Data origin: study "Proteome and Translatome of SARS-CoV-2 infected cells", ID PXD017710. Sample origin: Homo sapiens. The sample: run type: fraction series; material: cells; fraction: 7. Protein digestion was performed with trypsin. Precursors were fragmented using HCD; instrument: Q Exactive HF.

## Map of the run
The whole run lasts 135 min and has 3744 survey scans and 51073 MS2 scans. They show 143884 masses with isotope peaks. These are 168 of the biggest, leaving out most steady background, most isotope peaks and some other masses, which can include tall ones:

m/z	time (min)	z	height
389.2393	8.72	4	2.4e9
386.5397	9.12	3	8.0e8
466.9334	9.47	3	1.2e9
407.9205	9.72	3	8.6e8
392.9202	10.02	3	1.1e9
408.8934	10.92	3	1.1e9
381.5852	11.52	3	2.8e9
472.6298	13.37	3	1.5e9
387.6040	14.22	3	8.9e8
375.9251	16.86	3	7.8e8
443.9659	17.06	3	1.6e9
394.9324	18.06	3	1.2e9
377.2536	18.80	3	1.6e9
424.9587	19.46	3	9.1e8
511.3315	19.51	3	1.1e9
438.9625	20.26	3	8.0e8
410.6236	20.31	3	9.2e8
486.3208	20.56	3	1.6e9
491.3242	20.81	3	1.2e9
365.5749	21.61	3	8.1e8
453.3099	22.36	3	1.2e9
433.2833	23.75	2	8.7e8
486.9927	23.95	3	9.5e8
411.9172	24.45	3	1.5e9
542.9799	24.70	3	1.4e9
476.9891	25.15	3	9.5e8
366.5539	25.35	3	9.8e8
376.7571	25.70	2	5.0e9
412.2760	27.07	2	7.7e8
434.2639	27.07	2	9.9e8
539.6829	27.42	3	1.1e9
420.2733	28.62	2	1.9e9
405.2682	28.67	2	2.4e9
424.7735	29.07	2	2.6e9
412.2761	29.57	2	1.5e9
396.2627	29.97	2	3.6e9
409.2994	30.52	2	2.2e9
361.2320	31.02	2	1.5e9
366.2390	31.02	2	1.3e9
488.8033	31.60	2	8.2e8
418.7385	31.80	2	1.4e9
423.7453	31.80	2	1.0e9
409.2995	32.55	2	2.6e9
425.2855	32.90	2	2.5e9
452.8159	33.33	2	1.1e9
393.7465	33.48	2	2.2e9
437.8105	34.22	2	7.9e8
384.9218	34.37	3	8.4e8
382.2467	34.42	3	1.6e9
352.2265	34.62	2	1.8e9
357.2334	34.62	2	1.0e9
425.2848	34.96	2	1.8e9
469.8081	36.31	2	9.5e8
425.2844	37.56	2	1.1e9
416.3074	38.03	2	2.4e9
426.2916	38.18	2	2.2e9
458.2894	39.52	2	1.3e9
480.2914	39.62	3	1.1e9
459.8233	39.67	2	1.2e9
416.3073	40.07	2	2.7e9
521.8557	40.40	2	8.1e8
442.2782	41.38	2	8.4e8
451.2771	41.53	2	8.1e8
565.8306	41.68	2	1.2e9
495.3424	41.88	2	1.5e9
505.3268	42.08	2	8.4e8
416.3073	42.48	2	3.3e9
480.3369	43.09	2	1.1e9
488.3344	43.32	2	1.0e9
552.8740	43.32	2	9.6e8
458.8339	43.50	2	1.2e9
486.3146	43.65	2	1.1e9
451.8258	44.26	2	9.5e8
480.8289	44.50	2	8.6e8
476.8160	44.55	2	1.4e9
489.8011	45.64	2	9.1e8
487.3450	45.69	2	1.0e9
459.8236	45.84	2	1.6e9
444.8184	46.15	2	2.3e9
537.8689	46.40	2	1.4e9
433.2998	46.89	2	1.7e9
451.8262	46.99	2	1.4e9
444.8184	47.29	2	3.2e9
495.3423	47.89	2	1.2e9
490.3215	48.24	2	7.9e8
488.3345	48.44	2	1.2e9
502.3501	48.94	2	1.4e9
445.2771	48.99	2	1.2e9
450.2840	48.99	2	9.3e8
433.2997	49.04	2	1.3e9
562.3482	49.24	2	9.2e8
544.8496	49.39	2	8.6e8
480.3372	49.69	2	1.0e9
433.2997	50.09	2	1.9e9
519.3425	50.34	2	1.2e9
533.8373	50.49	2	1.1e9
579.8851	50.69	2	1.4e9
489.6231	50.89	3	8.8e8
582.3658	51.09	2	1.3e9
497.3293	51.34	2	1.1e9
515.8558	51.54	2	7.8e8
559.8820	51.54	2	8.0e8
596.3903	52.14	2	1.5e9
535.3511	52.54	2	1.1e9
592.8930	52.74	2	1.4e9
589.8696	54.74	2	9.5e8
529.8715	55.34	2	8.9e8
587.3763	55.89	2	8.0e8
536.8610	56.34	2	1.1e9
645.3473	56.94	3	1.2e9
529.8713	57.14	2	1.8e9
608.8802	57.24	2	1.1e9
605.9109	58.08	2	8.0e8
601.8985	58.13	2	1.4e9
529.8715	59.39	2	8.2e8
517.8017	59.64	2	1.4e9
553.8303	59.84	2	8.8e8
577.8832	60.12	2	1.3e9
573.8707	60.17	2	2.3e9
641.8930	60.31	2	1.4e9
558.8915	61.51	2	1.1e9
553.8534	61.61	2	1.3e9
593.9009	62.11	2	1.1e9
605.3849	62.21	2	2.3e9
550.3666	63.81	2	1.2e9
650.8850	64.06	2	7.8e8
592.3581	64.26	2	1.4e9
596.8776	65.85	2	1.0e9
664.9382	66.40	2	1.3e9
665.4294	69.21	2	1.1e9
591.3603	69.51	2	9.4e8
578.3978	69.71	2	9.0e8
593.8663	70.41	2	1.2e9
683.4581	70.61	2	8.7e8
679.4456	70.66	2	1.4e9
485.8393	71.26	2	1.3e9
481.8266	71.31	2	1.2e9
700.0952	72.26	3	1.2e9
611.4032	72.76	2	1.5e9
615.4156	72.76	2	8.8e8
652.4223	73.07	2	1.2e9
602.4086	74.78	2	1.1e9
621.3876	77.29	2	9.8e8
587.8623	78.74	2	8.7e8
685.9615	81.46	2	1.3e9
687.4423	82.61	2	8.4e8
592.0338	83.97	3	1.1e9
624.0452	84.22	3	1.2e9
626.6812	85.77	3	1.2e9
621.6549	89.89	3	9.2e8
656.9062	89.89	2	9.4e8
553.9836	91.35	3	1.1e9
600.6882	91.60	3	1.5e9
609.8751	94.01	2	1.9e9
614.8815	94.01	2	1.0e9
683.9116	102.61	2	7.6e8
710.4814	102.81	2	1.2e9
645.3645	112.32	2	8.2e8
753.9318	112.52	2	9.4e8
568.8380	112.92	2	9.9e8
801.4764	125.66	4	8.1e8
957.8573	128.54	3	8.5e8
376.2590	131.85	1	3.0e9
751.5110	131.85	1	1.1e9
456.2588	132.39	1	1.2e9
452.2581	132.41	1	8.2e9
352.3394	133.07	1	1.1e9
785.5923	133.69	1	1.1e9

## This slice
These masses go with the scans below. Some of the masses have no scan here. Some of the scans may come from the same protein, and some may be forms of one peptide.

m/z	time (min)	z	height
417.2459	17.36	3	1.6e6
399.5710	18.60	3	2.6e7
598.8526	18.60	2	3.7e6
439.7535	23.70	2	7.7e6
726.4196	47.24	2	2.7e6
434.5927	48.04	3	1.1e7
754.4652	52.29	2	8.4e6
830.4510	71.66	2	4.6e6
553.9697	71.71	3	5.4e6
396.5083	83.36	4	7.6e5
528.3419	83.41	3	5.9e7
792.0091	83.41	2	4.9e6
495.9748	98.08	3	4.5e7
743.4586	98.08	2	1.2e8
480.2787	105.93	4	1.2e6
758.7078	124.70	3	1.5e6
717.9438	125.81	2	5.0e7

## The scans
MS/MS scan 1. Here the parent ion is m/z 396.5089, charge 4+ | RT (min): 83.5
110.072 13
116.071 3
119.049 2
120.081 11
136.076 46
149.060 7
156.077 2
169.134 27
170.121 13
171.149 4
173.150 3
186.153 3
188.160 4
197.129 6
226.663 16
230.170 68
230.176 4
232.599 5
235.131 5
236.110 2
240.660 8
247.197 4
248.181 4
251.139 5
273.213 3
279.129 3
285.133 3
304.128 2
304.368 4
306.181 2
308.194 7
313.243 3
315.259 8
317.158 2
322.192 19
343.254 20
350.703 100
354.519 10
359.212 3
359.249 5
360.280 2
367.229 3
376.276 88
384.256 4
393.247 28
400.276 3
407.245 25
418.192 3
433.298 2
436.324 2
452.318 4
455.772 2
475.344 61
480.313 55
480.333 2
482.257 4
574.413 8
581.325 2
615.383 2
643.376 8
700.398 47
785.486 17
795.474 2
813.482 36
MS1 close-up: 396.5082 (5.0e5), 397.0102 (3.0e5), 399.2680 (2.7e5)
Assigned peaks: 376.276 y1+ +K[TMT6plex], 475.344 y2+ +V, 574.413 y3+ +V, 343.254 b1+ +[TMT6plex]-L, 480.313 b2+ +H, 240.660 b2++, 643.376 b3+ +Y, 322.192 b3++, 700.398 b4+ +G, 350.703 b4++, 813.482 b5+ +L, 407.245 b5++, 455.772 b6++ +P, 359.249 y1-NH3+, 795.474 b5-H2O+, 315.259 a1+, 452.318 a2+, 615.383 a3+, 785.486 a5+, 169.134 internal-PV-CO, 197.129 internal-PV, 110.072 imm. H, 136.076 imm. Y, 230.170 cleaved tag
Proposed peptide: [TMT6plex]-LHYGLPVVVK[TMT6plex] 99%
From: Catenin beta-1 (CTNNB1, P35222)

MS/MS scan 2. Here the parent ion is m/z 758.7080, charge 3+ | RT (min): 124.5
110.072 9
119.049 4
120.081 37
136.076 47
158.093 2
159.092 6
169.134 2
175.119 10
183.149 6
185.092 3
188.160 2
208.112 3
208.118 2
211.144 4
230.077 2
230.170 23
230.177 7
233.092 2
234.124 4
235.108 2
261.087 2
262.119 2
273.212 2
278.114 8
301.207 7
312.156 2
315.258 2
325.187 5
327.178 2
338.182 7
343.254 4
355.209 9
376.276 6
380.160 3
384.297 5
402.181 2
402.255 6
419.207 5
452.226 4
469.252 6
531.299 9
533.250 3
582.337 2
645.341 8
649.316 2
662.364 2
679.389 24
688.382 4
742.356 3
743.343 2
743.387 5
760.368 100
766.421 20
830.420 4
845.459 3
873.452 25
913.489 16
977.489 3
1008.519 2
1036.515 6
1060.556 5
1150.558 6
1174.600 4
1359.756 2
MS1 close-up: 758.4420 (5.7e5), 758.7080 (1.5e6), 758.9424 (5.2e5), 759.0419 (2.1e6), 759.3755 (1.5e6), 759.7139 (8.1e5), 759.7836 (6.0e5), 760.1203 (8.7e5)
Assigned peaks: 175.119 y1+ +R, 419.207 y3+ +PM[Oxidation], 533.250 y4+ +N, 743.387 y6+ +PL, 830.420 y7+ +S, 977.489 y8+ +F, 301.207 b1+ +[TMT6plex]-A, 402.255 b2+ +T, 531.299 b3+ +E, 645.341 b4+ +N, 760.368 b5+ +D, 873.452 b6+ +I, 1036.515 b7+ +Y, 1150.558 b8+ +N, 158.093 y1-NH3+, 355.209 y3-CH4SO+, 402.181 y3-NH3+, 469.252 y4-CH4SO+, 582.337 y5-CH4SO+, 679.389 y6-CH4SO+, 766.421 y7-CH4SO+, 913.489 y8-CH4SO+, 1060.556 y9-CH4SO+, 1174.600 y10-CH4SO+, 742.356 b5-H2O+, 743.343 b5-NH3+, 273.212 a1+, 845.459 a6+, 1008.519 a7+, 183.149 internal-PL-CO, 185.092 internal-SP, 211.144 internal-PL, 230.077 internal-ND, 234.124 internal-NF-CO, 235.108 internal-FS, 262.119 internal-NF, 278.114 internal-YN, 325.187 internal-PLN, 120.081 imm. F, 136.076 imm. Y, 230.170 cleaved tag
Proposed peptide: [TMT6plex]-ATENDIYNFFSPLNPM[Oxidation]R 99%
From: Heterogeneous nuclear ribonucleoprotein H2 (HNRNPH2, P55795)

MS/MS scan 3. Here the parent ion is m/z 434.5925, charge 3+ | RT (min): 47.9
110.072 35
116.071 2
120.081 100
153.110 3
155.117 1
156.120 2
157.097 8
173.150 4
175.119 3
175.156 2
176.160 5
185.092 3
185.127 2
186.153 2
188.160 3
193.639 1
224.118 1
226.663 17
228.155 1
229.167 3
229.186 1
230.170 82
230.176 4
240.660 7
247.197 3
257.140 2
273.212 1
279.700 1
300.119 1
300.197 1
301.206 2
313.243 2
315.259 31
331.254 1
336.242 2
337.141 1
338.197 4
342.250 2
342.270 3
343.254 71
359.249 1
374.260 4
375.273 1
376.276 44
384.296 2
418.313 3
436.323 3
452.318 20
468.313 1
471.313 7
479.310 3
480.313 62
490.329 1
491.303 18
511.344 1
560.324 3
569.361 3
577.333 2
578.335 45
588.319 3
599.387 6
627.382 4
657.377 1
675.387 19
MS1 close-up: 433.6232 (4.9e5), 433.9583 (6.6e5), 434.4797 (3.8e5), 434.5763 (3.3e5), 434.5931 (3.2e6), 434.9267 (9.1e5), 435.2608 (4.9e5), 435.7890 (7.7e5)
Assigned peaks: 376.276 y1+ +K[TMT6plex], 491.303 y2+ +D, 578.335 y3+ +S, 675.387 y4+ +P, 338.197 y4++, 343.254 b1+ +[TMT6plex]-I, 480.313 b2+ +H, 240.660 b2++, 627.382 b3+ +F, 359.249 y1-NH3+, 560.324 y3-H2O+, 657.377 y4-H2O+, 315.259 a1+, 452.318 a2+, 599.387 a3+, 157.097 internal-PS-CO, 185.092 internal-PS, 300.119 internal-PSD, 110.072 imm. H, 120.081 imm. F, 230.170 cleaved tag
Proposed peptide: [TMT6plex]-IHFPSDK[TMT6plex] 99%
From: Kunitz-type protease inhibitor 1 (SPINT1, O43278)

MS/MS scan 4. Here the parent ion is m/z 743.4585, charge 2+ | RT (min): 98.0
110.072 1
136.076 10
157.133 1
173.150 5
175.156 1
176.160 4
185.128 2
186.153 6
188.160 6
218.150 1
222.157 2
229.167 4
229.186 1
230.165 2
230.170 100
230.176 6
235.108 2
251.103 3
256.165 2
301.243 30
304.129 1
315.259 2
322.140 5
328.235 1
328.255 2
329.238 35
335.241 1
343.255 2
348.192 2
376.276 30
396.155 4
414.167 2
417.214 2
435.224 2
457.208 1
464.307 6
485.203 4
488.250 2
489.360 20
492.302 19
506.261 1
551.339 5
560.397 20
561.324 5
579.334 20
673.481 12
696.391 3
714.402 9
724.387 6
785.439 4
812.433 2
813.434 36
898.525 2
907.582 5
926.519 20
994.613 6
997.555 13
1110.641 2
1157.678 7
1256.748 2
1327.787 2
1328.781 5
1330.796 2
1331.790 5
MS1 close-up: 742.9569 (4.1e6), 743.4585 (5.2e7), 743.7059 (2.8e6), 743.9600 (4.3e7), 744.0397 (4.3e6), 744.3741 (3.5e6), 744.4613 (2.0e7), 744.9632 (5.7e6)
Assigned peaks: 376.276 y1+ +K[TMT6plex], 489.360 y2+ +L, 560.397 y3+ +A, 673.481 y4+ +L, 907.582 y6+ +YA, 994.613 y7+ +S, 1157.678 y8+ +Y, 329.238 b1+ +[TMT6plex]-V, 492.302 b2+ +Y, 579.334 b3+ +S, 813.434 b5+ +YA, 926.519 b6+ +L, 997.555 b7+ +A, 1110.641 b8+ +L, 561.324 b3-H2O+, 724.387 b4-H2O+, 301.243 a1+, 464.307 a2+, 551.339 a3+, 785.439 a5+, 898.525 a6+, 157.133 internal-AL-CO, 185.128 internal-AL, 235.108 internal-YA, 251.103 internal-YS, 256.165 internal-ALA, 304.129 internal-SYA-H2O, 322.140 internal-SYA, 348.192 internal-YAL, 396.155 internal-YSY-H2O, 414.167 internal-YSY, 435.224 internal-SYAL, 485.203 internal-YSYA, 136.076 imm. Y, 230.170 cleaved tag
Proposed peptide: [TMT6plex]-VYSYALALK[TMT6plex] 99%
From: ADP-sugar pyrophosphatase (NUDT5, Q9UKK9)

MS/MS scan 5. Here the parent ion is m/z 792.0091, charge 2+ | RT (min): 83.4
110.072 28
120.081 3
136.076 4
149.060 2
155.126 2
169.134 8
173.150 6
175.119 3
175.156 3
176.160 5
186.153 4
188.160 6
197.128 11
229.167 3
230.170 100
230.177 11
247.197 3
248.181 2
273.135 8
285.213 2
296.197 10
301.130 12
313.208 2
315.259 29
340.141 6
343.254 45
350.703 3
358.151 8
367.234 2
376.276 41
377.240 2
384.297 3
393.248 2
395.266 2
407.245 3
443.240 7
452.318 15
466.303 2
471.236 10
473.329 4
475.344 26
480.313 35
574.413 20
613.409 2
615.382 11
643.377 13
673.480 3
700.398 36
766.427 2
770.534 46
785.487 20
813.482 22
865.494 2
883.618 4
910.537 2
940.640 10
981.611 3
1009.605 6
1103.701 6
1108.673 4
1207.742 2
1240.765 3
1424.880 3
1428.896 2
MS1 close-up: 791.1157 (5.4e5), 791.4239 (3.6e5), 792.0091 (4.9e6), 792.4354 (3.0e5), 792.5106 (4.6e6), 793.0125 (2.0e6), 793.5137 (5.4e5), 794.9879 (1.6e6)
The same neutral mass as scan 1, at another charge and at about the same time. Shared peaks include that scan's b2+, b3+, b4+, b5+, b5++, y1+, y2+ and y3+.
Assigned peaks: 376.276 y1+ +K[TMT6plex], 475.344 y2+ +V, 574.413 y3+ +V, 673.480 y4+ +V, 770.534 y5+ +P, 883.618 y6+ +L, 940.640 y7+ +G, 1103.701 y8+ +Y, 1240.765 y9+ +H, 343.254 b1+ +[TMT6plex]-L, 480.313 b2+ +H, 643.377 b3+ +Y, 700.398 b4+ +G, 813.482 b5+ +L, 407.245 b5++, 910.537 b6+ +P, 1009.605 b7+ +V, 1108.673 b8+ +V, 1207.742 b9+ +V, 315.259 a1+, 452.318 a2+, 615.382 a3+, 785.487 a5+, 981.611 a7+, 169.134 internal-PV-CO, 197.128 internal-PV, 273.135 internal-HY-CO, 296.197 internal-PVV, 301.130 internal-HY, 358.151 internal-HYG, 367.234 internal-GLPV, 395.266 internal-PVVV, 471.236 internal-HYGL, 110.072 imm. H, 136.076 imm. Y, 230.170 cleaved tag
Proposed peptide: [TMT6plex]-LHYGLPVVVK[TMT6plex] 99%
From: Catenin beta-1 (CTNNB1, P35222)

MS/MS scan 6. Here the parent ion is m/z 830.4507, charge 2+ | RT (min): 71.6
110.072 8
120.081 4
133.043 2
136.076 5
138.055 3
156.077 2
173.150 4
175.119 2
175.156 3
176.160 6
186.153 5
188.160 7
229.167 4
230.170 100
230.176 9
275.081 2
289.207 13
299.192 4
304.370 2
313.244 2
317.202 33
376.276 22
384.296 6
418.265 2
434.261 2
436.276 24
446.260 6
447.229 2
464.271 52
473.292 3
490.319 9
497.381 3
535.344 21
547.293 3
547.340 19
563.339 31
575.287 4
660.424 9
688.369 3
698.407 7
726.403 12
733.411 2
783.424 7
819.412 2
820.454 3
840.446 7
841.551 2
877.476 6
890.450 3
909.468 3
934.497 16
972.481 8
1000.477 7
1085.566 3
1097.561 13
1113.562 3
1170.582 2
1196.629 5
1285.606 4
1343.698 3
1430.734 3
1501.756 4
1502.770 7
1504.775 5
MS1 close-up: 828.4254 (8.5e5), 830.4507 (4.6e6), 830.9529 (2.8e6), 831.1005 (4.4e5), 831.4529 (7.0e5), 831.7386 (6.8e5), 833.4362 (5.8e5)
Assigned peaks: 376.276 y1+ +K[TMT6plex], 490.319 y2+ +N, 547.340 y3+ +G, 660.424 y4+ +L, 820.454 y5+ +C[Carbamidomethyl], 877.476 y6+ +G, 934.497 y7+ +G, 1097.561 y8+ +Y, 1196.629 y9+ +V, 1343.698 y10+ +F, 317.202 b1+ +[TMT6plex]-S, 464.271 b2+ +F, 563.339 b3+ +V, 726.403 b4+ +Y, 783.424 b5+ +G, 840.446 b6+ +G, 1000.477 b7+ +C[Carbamidomethyl], 1113.562 b8+ +L, 1170.582 b9+ +G, 473.292 y2-NH3+, 446.260 b2-H2O+, 289.207 a1+, 436.276 a2+, 535.344 a3+, 698.407 a4+, 972.481 a7+, 1085.566 a8+, 275.081 internal-GGC[Carbamidomethyl], 120.081 imm. F, 133.043 imm. C(cam), 136.076 imm. Y, 230.170 cleaved tag
Proposed peptide: [TMT6plex]-SFVYGGC[Carbamidomethyl]LGNK[TMT6plex] 99%
From: Kunitz-type protease inhibitor 1 (SPINT1, O43278)

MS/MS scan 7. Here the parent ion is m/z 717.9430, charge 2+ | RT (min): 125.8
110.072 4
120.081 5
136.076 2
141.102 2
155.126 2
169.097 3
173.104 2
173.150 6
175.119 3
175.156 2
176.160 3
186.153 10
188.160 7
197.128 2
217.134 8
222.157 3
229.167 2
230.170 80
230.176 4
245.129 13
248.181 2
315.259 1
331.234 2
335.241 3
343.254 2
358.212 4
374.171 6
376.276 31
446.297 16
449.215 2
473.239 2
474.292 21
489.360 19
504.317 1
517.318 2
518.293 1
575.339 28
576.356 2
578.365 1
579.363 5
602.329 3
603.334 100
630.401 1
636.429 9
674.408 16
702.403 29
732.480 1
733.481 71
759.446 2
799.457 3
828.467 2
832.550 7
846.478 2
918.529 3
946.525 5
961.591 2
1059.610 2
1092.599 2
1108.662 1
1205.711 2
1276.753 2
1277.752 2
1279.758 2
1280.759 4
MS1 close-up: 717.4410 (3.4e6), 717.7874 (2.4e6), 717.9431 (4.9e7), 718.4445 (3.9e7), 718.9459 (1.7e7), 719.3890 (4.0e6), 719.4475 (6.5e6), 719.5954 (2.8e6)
Assigned peaks: 376.276 y1+ +K[TMT6plex], 489.360 y2+ +L, 636.429 y3+ +F, 733.481 y4+ +P, 832.550 y5+ +V, 961.591 y6+ +E, 1108.662 y7+ +F, 474.292 b2+ +[TMT6plex]-PF, 603.334 b3+ +E, 702.403 b4+ +V, 799.457 b5+ +P, 946.525 b6+ +F, 1059.610 b7+ +L, 446.297 a2+, 575.339 a3+, 674.408 a4+, 918.529 a6+, 197.128 internal-VP, 217.134 internal-PF-CO, 245.129 internal-PF, 358.212 internal-PFL, 473.239 internal-FEVP, 120.081 imm. F, 230.170 cleaved tag
Proposed peptide: [TMT6plex]-PFEVPFLK[TMT6plex] 99%
From: ADP-sugar pyrophosphatase (NUDT5, Q9UKK9)

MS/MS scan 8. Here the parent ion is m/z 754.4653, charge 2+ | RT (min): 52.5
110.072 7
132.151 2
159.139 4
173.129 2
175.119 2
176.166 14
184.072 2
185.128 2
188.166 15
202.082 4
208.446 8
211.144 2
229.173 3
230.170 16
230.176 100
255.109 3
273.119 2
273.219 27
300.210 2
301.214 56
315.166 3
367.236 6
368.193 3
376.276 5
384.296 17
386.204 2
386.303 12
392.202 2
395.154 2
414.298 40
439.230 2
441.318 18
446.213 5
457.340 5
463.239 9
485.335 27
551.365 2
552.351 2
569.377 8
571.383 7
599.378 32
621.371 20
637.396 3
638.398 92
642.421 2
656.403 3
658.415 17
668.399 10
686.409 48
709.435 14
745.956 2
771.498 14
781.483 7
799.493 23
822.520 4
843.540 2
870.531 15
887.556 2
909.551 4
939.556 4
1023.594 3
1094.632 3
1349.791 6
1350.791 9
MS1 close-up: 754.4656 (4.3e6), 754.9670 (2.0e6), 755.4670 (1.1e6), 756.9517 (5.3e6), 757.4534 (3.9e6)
Assigned peaks: nothing assigned
Proposed peptide: unidentified

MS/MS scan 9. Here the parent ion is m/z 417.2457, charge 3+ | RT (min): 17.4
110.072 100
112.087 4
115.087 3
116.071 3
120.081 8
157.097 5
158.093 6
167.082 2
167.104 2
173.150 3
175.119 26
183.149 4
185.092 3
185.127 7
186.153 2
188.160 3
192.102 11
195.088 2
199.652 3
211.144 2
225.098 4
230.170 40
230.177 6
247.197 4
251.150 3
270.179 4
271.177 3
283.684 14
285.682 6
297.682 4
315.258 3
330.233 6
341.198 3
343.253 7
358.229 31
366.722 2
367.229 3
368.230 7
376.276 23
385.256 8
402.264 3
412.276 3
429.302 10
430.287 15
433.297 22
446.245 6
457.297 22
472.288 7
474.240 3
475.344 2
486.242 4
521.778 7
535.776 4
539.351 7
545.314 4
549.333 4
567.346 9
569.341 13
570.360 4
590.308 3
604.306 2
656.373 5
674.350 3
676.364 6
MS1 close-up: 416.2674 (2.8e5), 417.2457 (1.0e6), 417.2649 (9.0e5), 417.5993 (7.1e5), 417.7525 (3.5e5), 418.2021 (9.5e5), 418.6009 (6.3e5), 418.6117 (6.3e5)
Assigned peaks: 175.119 y1+ +R, 385.256 y3+ +PL, 472.288 y4+ +S, 569.341 y5+ +P, 656.373 y6+ +S, 358.229 b1+ +[TMT6plex]-Q, 457.297 b2+ +V, 297.682 b3++ +H, 341.198 b4++ +S, 158.093 y1-NH3+, 271.177 y2-NH3+, 368.230 y3-NH3+, 330.233 a1+, 429.302 a2+, 157.097 internal-SP-CO, 167.082 internal-SP-H2O, 183.149 internal-PL-CO, 185.092 internal-SP, 211.144 internal-PL, 225.098 internal-HS, 110.072 imm. H, 112.087 imm. R-NH3, 230.170 cleaved tag
Proposed peptide: [TMT6plex]-QVHSPSPLR 99%
From: RCC1 domain-containing protein 1 (RCCD1, A6NED2)

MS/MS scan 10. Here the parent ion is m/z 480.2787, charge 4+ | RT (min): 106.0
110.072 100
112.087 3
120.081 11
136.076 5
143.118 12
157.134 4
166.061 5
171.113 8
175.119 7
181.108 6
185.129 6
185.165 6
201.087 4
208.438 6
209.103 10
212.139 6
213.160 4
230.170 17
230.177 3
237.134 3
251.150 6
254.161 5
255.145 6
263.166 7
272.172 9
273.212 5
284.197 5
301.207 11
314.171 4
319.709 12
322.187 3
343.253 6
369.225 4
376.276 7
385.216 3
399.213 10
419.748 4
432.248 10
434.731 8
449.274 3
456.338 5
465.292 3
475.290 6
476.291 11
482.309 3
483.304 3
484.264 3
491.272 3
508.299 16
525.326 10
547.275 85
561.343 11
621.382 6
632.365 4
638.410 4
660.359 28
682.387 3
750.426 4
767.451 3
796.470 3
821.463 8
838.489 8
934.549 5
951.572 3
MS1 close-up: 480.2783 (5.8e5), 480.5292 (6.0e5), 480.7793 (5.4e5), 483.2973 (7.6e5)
Assigned peaks: 175.119 y1+ +R, 272.172 y2+ +P, 525.326 y4+ +PR, 263.166 y4++, 638.410 y5+ +L, 319.709 y5++, 767.451 y6+ +E, 838.489 y7+ +A, 419.748 y7++, 951.572 y8+ +L, 476.291 y8++, 561.343 y10++ +AV, 301.207 b1+ +[TMT6plex]-A, 432.248 b2+ +M, 547.275 b3+ +D, 660.359 b4+ +L, 399.213 b5++ +H, 434.731 b6++ +A, 484.264 b7++ +V, 254.161 y2-H2O+, 255.145 y2-NH3+, 508.299 y4-NH3+, 621.382 y5-NH3+, 750.426 y6-NH3+, 821.463 y7-NH3+, 934.549 y8-NH3+, 273.212 a1+, 632.365 a4+, 143.118 internal-AV-CO, 157.134 internal-LA-CO, 171.113 internal-AV, 181.108 internal-HA-CO, 185.129 internal-LA, 185.165 internal-VL-CO, 201.087 internal-AE, 209.103 internal-HA, 213.160 internal-VL, 251.150 internal-LH, 284.197 internal-AVL, 314.171 internal-LAE, 322.187 internal-LHA, 110.072 imm. H, 112.087 imm. R-NH3, 230.170 cleaved tag
Proposed peptide: [TMT6plex]-AMDLHAVLAELPRPR 99%
From: Nuclear receptor-binding protein 2 (NRBP2, Q9NSY0)

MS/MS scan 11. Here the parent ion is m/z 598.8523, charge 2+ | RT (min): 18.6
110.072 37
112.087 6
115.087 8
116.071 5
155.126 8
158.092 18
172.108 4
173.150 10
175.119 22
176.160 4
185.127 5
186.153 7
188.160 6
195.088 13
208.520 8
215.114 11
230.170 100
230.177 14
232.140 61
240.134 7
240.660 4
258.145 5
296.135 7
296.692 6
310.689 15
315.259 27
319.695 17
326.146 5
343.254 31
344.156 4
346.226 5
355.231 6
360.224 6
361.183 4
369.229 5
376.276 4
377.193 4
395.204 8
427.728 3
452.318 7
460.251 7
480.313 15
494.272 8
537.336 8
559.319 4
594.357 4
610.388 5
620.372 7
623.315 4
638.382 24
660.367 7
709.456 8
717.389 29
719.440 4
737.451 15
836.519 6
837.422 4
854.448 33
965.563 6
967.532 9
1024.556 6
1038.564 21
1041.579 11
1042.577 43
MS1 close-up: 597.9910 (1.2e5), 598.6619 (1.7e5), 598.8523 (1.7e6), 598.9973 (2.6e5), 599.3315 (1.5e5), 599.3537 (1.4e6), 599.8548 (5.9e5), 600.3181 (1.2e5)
Assigned peaks: 175.119 y1+ +R, 232.140 y2+ +G, 361.183 y3+ +E, 460.251 y4+ +V, 559.319 y5+ +V, 660.367 y6+ +T, 717.389 y7+ +G, 854.448 y8+ +H, 427.728 y8++, 343.254 b1+ +[TMT6plex]-L, 480.313 b2+ +H, 537.336 b3+ +G, 638.382 b4+ +T, 319.695 b4++, 737.451 b5+ +V, 369.229 b5++, 836.519 b6+ +V, 965.563 b7+ +E, 158.092 y1-NH3+, 215.114 y2-NH3+, 344.156 y3-NH3+, 837.422 y8-NH3+, 620.372 b4-H2O+, 310.689 b4-H2O++, 719.440 b5-H2O+, 360.224 b5-H2O++, 315.259 a1+, 452.318 a2+, 610.388 a4+, 709.456 a5+, 195.088 internal-HG, 240.134 internal-GTV-H2O, 258.145 internal-GTV, 296.135 internal-HGT, 395.204 internal-HGTV, 110.072 imm. H, 112.087 imm. R-NH3, 230.170 cleaved tag
Proposed peptide: [TMT6plex]-LHGTVVEGR 99%
From: RNA binding protein fox-1 homolog 1 (RBFOX1, Q9NWB1) (or a close relative)

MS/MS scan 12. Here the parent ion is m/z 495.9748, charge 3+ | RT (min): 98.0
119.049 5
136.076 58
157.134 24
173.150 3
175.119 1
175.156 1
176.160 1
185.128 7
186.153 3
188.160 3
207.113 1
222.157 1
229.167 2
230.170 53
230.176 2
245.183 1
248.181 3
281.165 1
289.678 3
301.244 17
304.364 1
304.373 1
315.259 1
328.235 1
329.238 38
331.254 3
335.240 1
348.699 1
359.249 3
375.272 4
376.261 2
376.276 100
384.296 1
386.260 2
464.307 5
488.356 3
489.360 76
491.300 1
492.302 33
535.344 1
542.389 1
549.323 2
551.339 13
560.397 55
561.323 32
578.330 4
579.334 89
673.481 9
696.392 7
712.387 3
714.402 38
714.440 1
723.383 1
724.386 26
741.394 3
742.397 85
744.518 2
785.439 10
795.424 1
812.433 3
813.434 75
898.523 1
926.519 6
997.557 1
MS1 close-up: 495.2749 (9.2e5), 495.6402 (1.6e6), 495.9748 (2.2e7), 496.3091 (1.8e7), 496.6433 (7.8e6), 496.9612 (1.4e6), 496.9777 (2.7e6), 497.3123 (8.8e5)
Same neutral mass as scan 4, in a different charge state and at about the same time. The peaks in common include scan 4's b3+, b5+, b6+, b7+, y1+, y2+, y3+ and y4+.
Assigned peaks: 376.276 y1+ +K[TMT6plex], 489.360 y2+ +L, 245.183 y2++, 560.397 y3+ +A, 673.481 y4+ +L, 744.518 y5+ +A, 329.238 b1+ +[TMT6plex]-V, 492.302 b2+ +Y, 579.334 b3+ +S, 742.397 b4+ +Y, 813.434 b5+ +A, 926.519 b6+ +L, 997.557 b7+ +A, 359.249 y1-NH3+, 542.389 y3-H2O+, 561.323 b3-H2O+, 724.386 b4-H2O+, 795.424 b5-H2O+, 301.244 a1+, 464.307 a2+, 551.339 a3+, 714.402 a4+, 785.439 a5+, 898.523 a6+, 157.134 internal-AL-CO, 185.128 internal-AL, 136.076 imm. Y, 230.170 cleaved tag
Proposed peptide: [TMT6plex]-VYSYALALK[TMT6plex] 99%
From: ADP-sugar pyrophosphatase (NUDT5, Q9UKK9)

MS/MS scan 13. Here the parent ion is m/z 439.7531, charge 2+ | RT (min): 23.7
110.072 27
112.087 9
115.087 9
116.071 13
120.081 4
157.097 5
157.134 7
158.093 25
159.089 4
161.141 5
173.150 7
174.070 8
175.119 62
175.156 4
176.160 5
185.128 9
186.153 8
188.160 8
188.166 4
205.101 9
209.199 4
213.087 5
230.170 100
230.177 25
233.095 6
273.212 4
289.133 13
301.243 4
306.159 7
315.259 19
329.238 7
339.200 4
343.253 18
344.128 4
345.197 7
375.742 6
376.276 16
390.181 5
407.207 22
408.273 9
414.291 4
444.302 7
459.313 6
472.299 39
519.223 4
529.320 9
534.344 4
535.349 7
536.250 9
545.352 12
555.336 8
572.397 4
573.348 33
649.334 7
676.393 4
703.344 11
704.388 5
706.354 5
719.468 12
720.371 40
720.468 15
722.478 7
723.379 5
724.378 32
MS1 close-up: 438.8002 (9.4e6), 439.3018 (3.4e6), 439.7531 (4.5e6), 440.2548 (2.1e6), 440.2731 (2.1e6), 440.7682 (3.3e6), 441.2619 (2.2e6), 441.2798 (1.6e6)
Assigned peaks: nothing assigned
Proposed peptide: none found

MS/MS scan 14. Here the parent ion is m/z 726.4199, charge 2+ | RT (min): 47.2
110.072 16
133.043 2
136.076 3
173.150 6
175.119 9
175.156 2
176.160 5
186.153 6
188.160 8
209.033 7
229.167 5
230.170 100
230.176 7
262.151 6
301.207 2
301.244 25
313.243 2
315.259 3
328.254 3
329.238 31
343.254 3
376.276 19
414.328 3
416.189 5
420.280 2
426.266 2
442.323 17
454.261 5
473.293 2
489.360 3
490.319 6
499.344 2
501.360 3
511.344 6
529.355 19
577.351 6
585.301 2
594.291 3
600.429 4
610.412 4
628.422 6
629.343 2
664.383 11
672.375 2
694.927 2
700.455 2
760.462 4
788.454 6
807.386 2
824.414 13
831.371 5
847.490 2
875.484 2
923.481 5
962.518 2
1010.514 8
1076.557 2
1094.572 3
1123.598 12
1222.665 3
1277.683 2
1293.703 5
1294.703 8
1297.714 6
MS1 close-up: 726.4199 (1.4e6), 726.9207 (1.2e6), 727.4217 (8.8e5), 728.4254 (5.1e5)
Assigned peaks: 376.276 y1+ +K[TMT6plex], 490.319 y2+ +N, 577.351 y3+ +S, 664.383 y4+ +S, 824.414 y5+ +C[Carbamidomethyl], 923.481 y6+ +V, 1010.514 y7+ +S, 1123.598 y8+ +L, 329.238 b1+ +[TMT6plex]-V, 442.323 b2+ +L, 529.355 b3+ +S, 628.422 b4+ +V, 788.454 b5+ +C[Carbamidomethyl], 875.484 b6+ +S, 962.518 b7+ +S, 1076.557 b8+ +N, 473.293 y2-NH3+, 807.386 y5-NH3+, 511.344 b3-H2O+, 610.412 b4-H2O+, 301.244 a1+, 414.328 a2+, 501.360 a3+, 600.429 a4+, 760.462 a5+, 847.490 a6+, 133.043 imm. C(cam), 230.170 cleaved tag
Proposed peptide: [TMT6plex]-VLSVC[Carbamidomethyl]SSNK[TMT6plex] 99%
From: Catenin beta-1 (CTNNB1, P35222)

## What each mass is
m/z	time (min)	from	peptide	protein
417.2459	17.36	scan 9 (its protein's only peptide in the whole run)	[TMT6plex]-QVHSPSPLR	RCCD1 (rests on one peptide)
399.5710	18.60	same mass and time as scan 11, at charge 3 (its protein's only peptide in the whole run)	[TMT6plex]-LHGTVVEGR	RBFOX1 (or a close relative) (rests on one peptide)
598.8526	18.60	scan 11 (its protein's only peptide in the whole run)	[TMT6plex]-LHGTVVEGR	RBFOX1 (or a close relative) (rests on one peptide)
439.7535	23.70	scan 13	no label	-
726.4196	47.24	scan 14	[TMT6plex]-VLSVC[Carbamidomethyl]SSNK[TMT6plex]	CTNNB1
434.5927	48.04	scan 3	[TMT6plex]-IHFPSDK[TMT6plex]	SPINT1
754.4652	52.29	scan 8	no label	-
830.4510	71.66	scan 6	[TMT6plex]-SFVYGGC[Carbamidomethyl]LGNK[TMT6plex]	SPINT1
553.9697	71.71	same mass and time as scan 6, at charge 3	[TMT6plex]-SFVYGGC[Carbamidomethyl]LGNK[TMT6plex]	SPINT1
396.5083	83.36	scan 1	[TMT6plex]-LHYGLPVVVK[TMT6plex]	CTNNB1
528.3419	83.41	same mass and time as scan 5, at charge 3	[TMT6plex]-LHYGLPVVVK[TMT6plex]	CTNNB1
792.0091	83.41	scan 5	[TMT6plex]-LHYGLPVVVK[TMT6plex]	CTNNB1
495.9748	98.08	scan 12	[TMT6plex]-VYSYALALK[TMT6plex]	NUDT5
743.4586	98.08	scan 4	[TMT6plex]-VYSYALALK[TMT6plex]	NUDT5
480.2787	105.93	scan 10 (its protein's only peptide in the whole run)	[TMT6plex]-AMDLHAVLAELPRPR	NRBP2 (rests on one peptide)
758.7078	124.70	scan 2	[TMT6plex]-ATENDIYNFFSPLNPM[Oxidation]R	HNRNPH2
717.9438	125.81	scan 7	[TMT6plex]-PFEVPFLK[TMT6plex]	NUDT5

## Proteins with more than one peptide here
- Scans 1, 5 and 14: 2 peptides of Catenin beta-1 (CTNNB1, P35222). These scans cover residues 346-354 and 487-496 of its 781 residues.
- Scans 3 and 6: 2 peptides of Kunitz-type protease inhibitor 1 (SPINT1, O43278). These scans cover residues 277-287 and 382-388 of its 529 residues.
- Scans 4, 7 and 12: 2 peptides of ADP-sugar pyrophosphatase (NUDT5, Q9UKK9). These scans cover residues 197-205 and 211-218 of its 219 residues.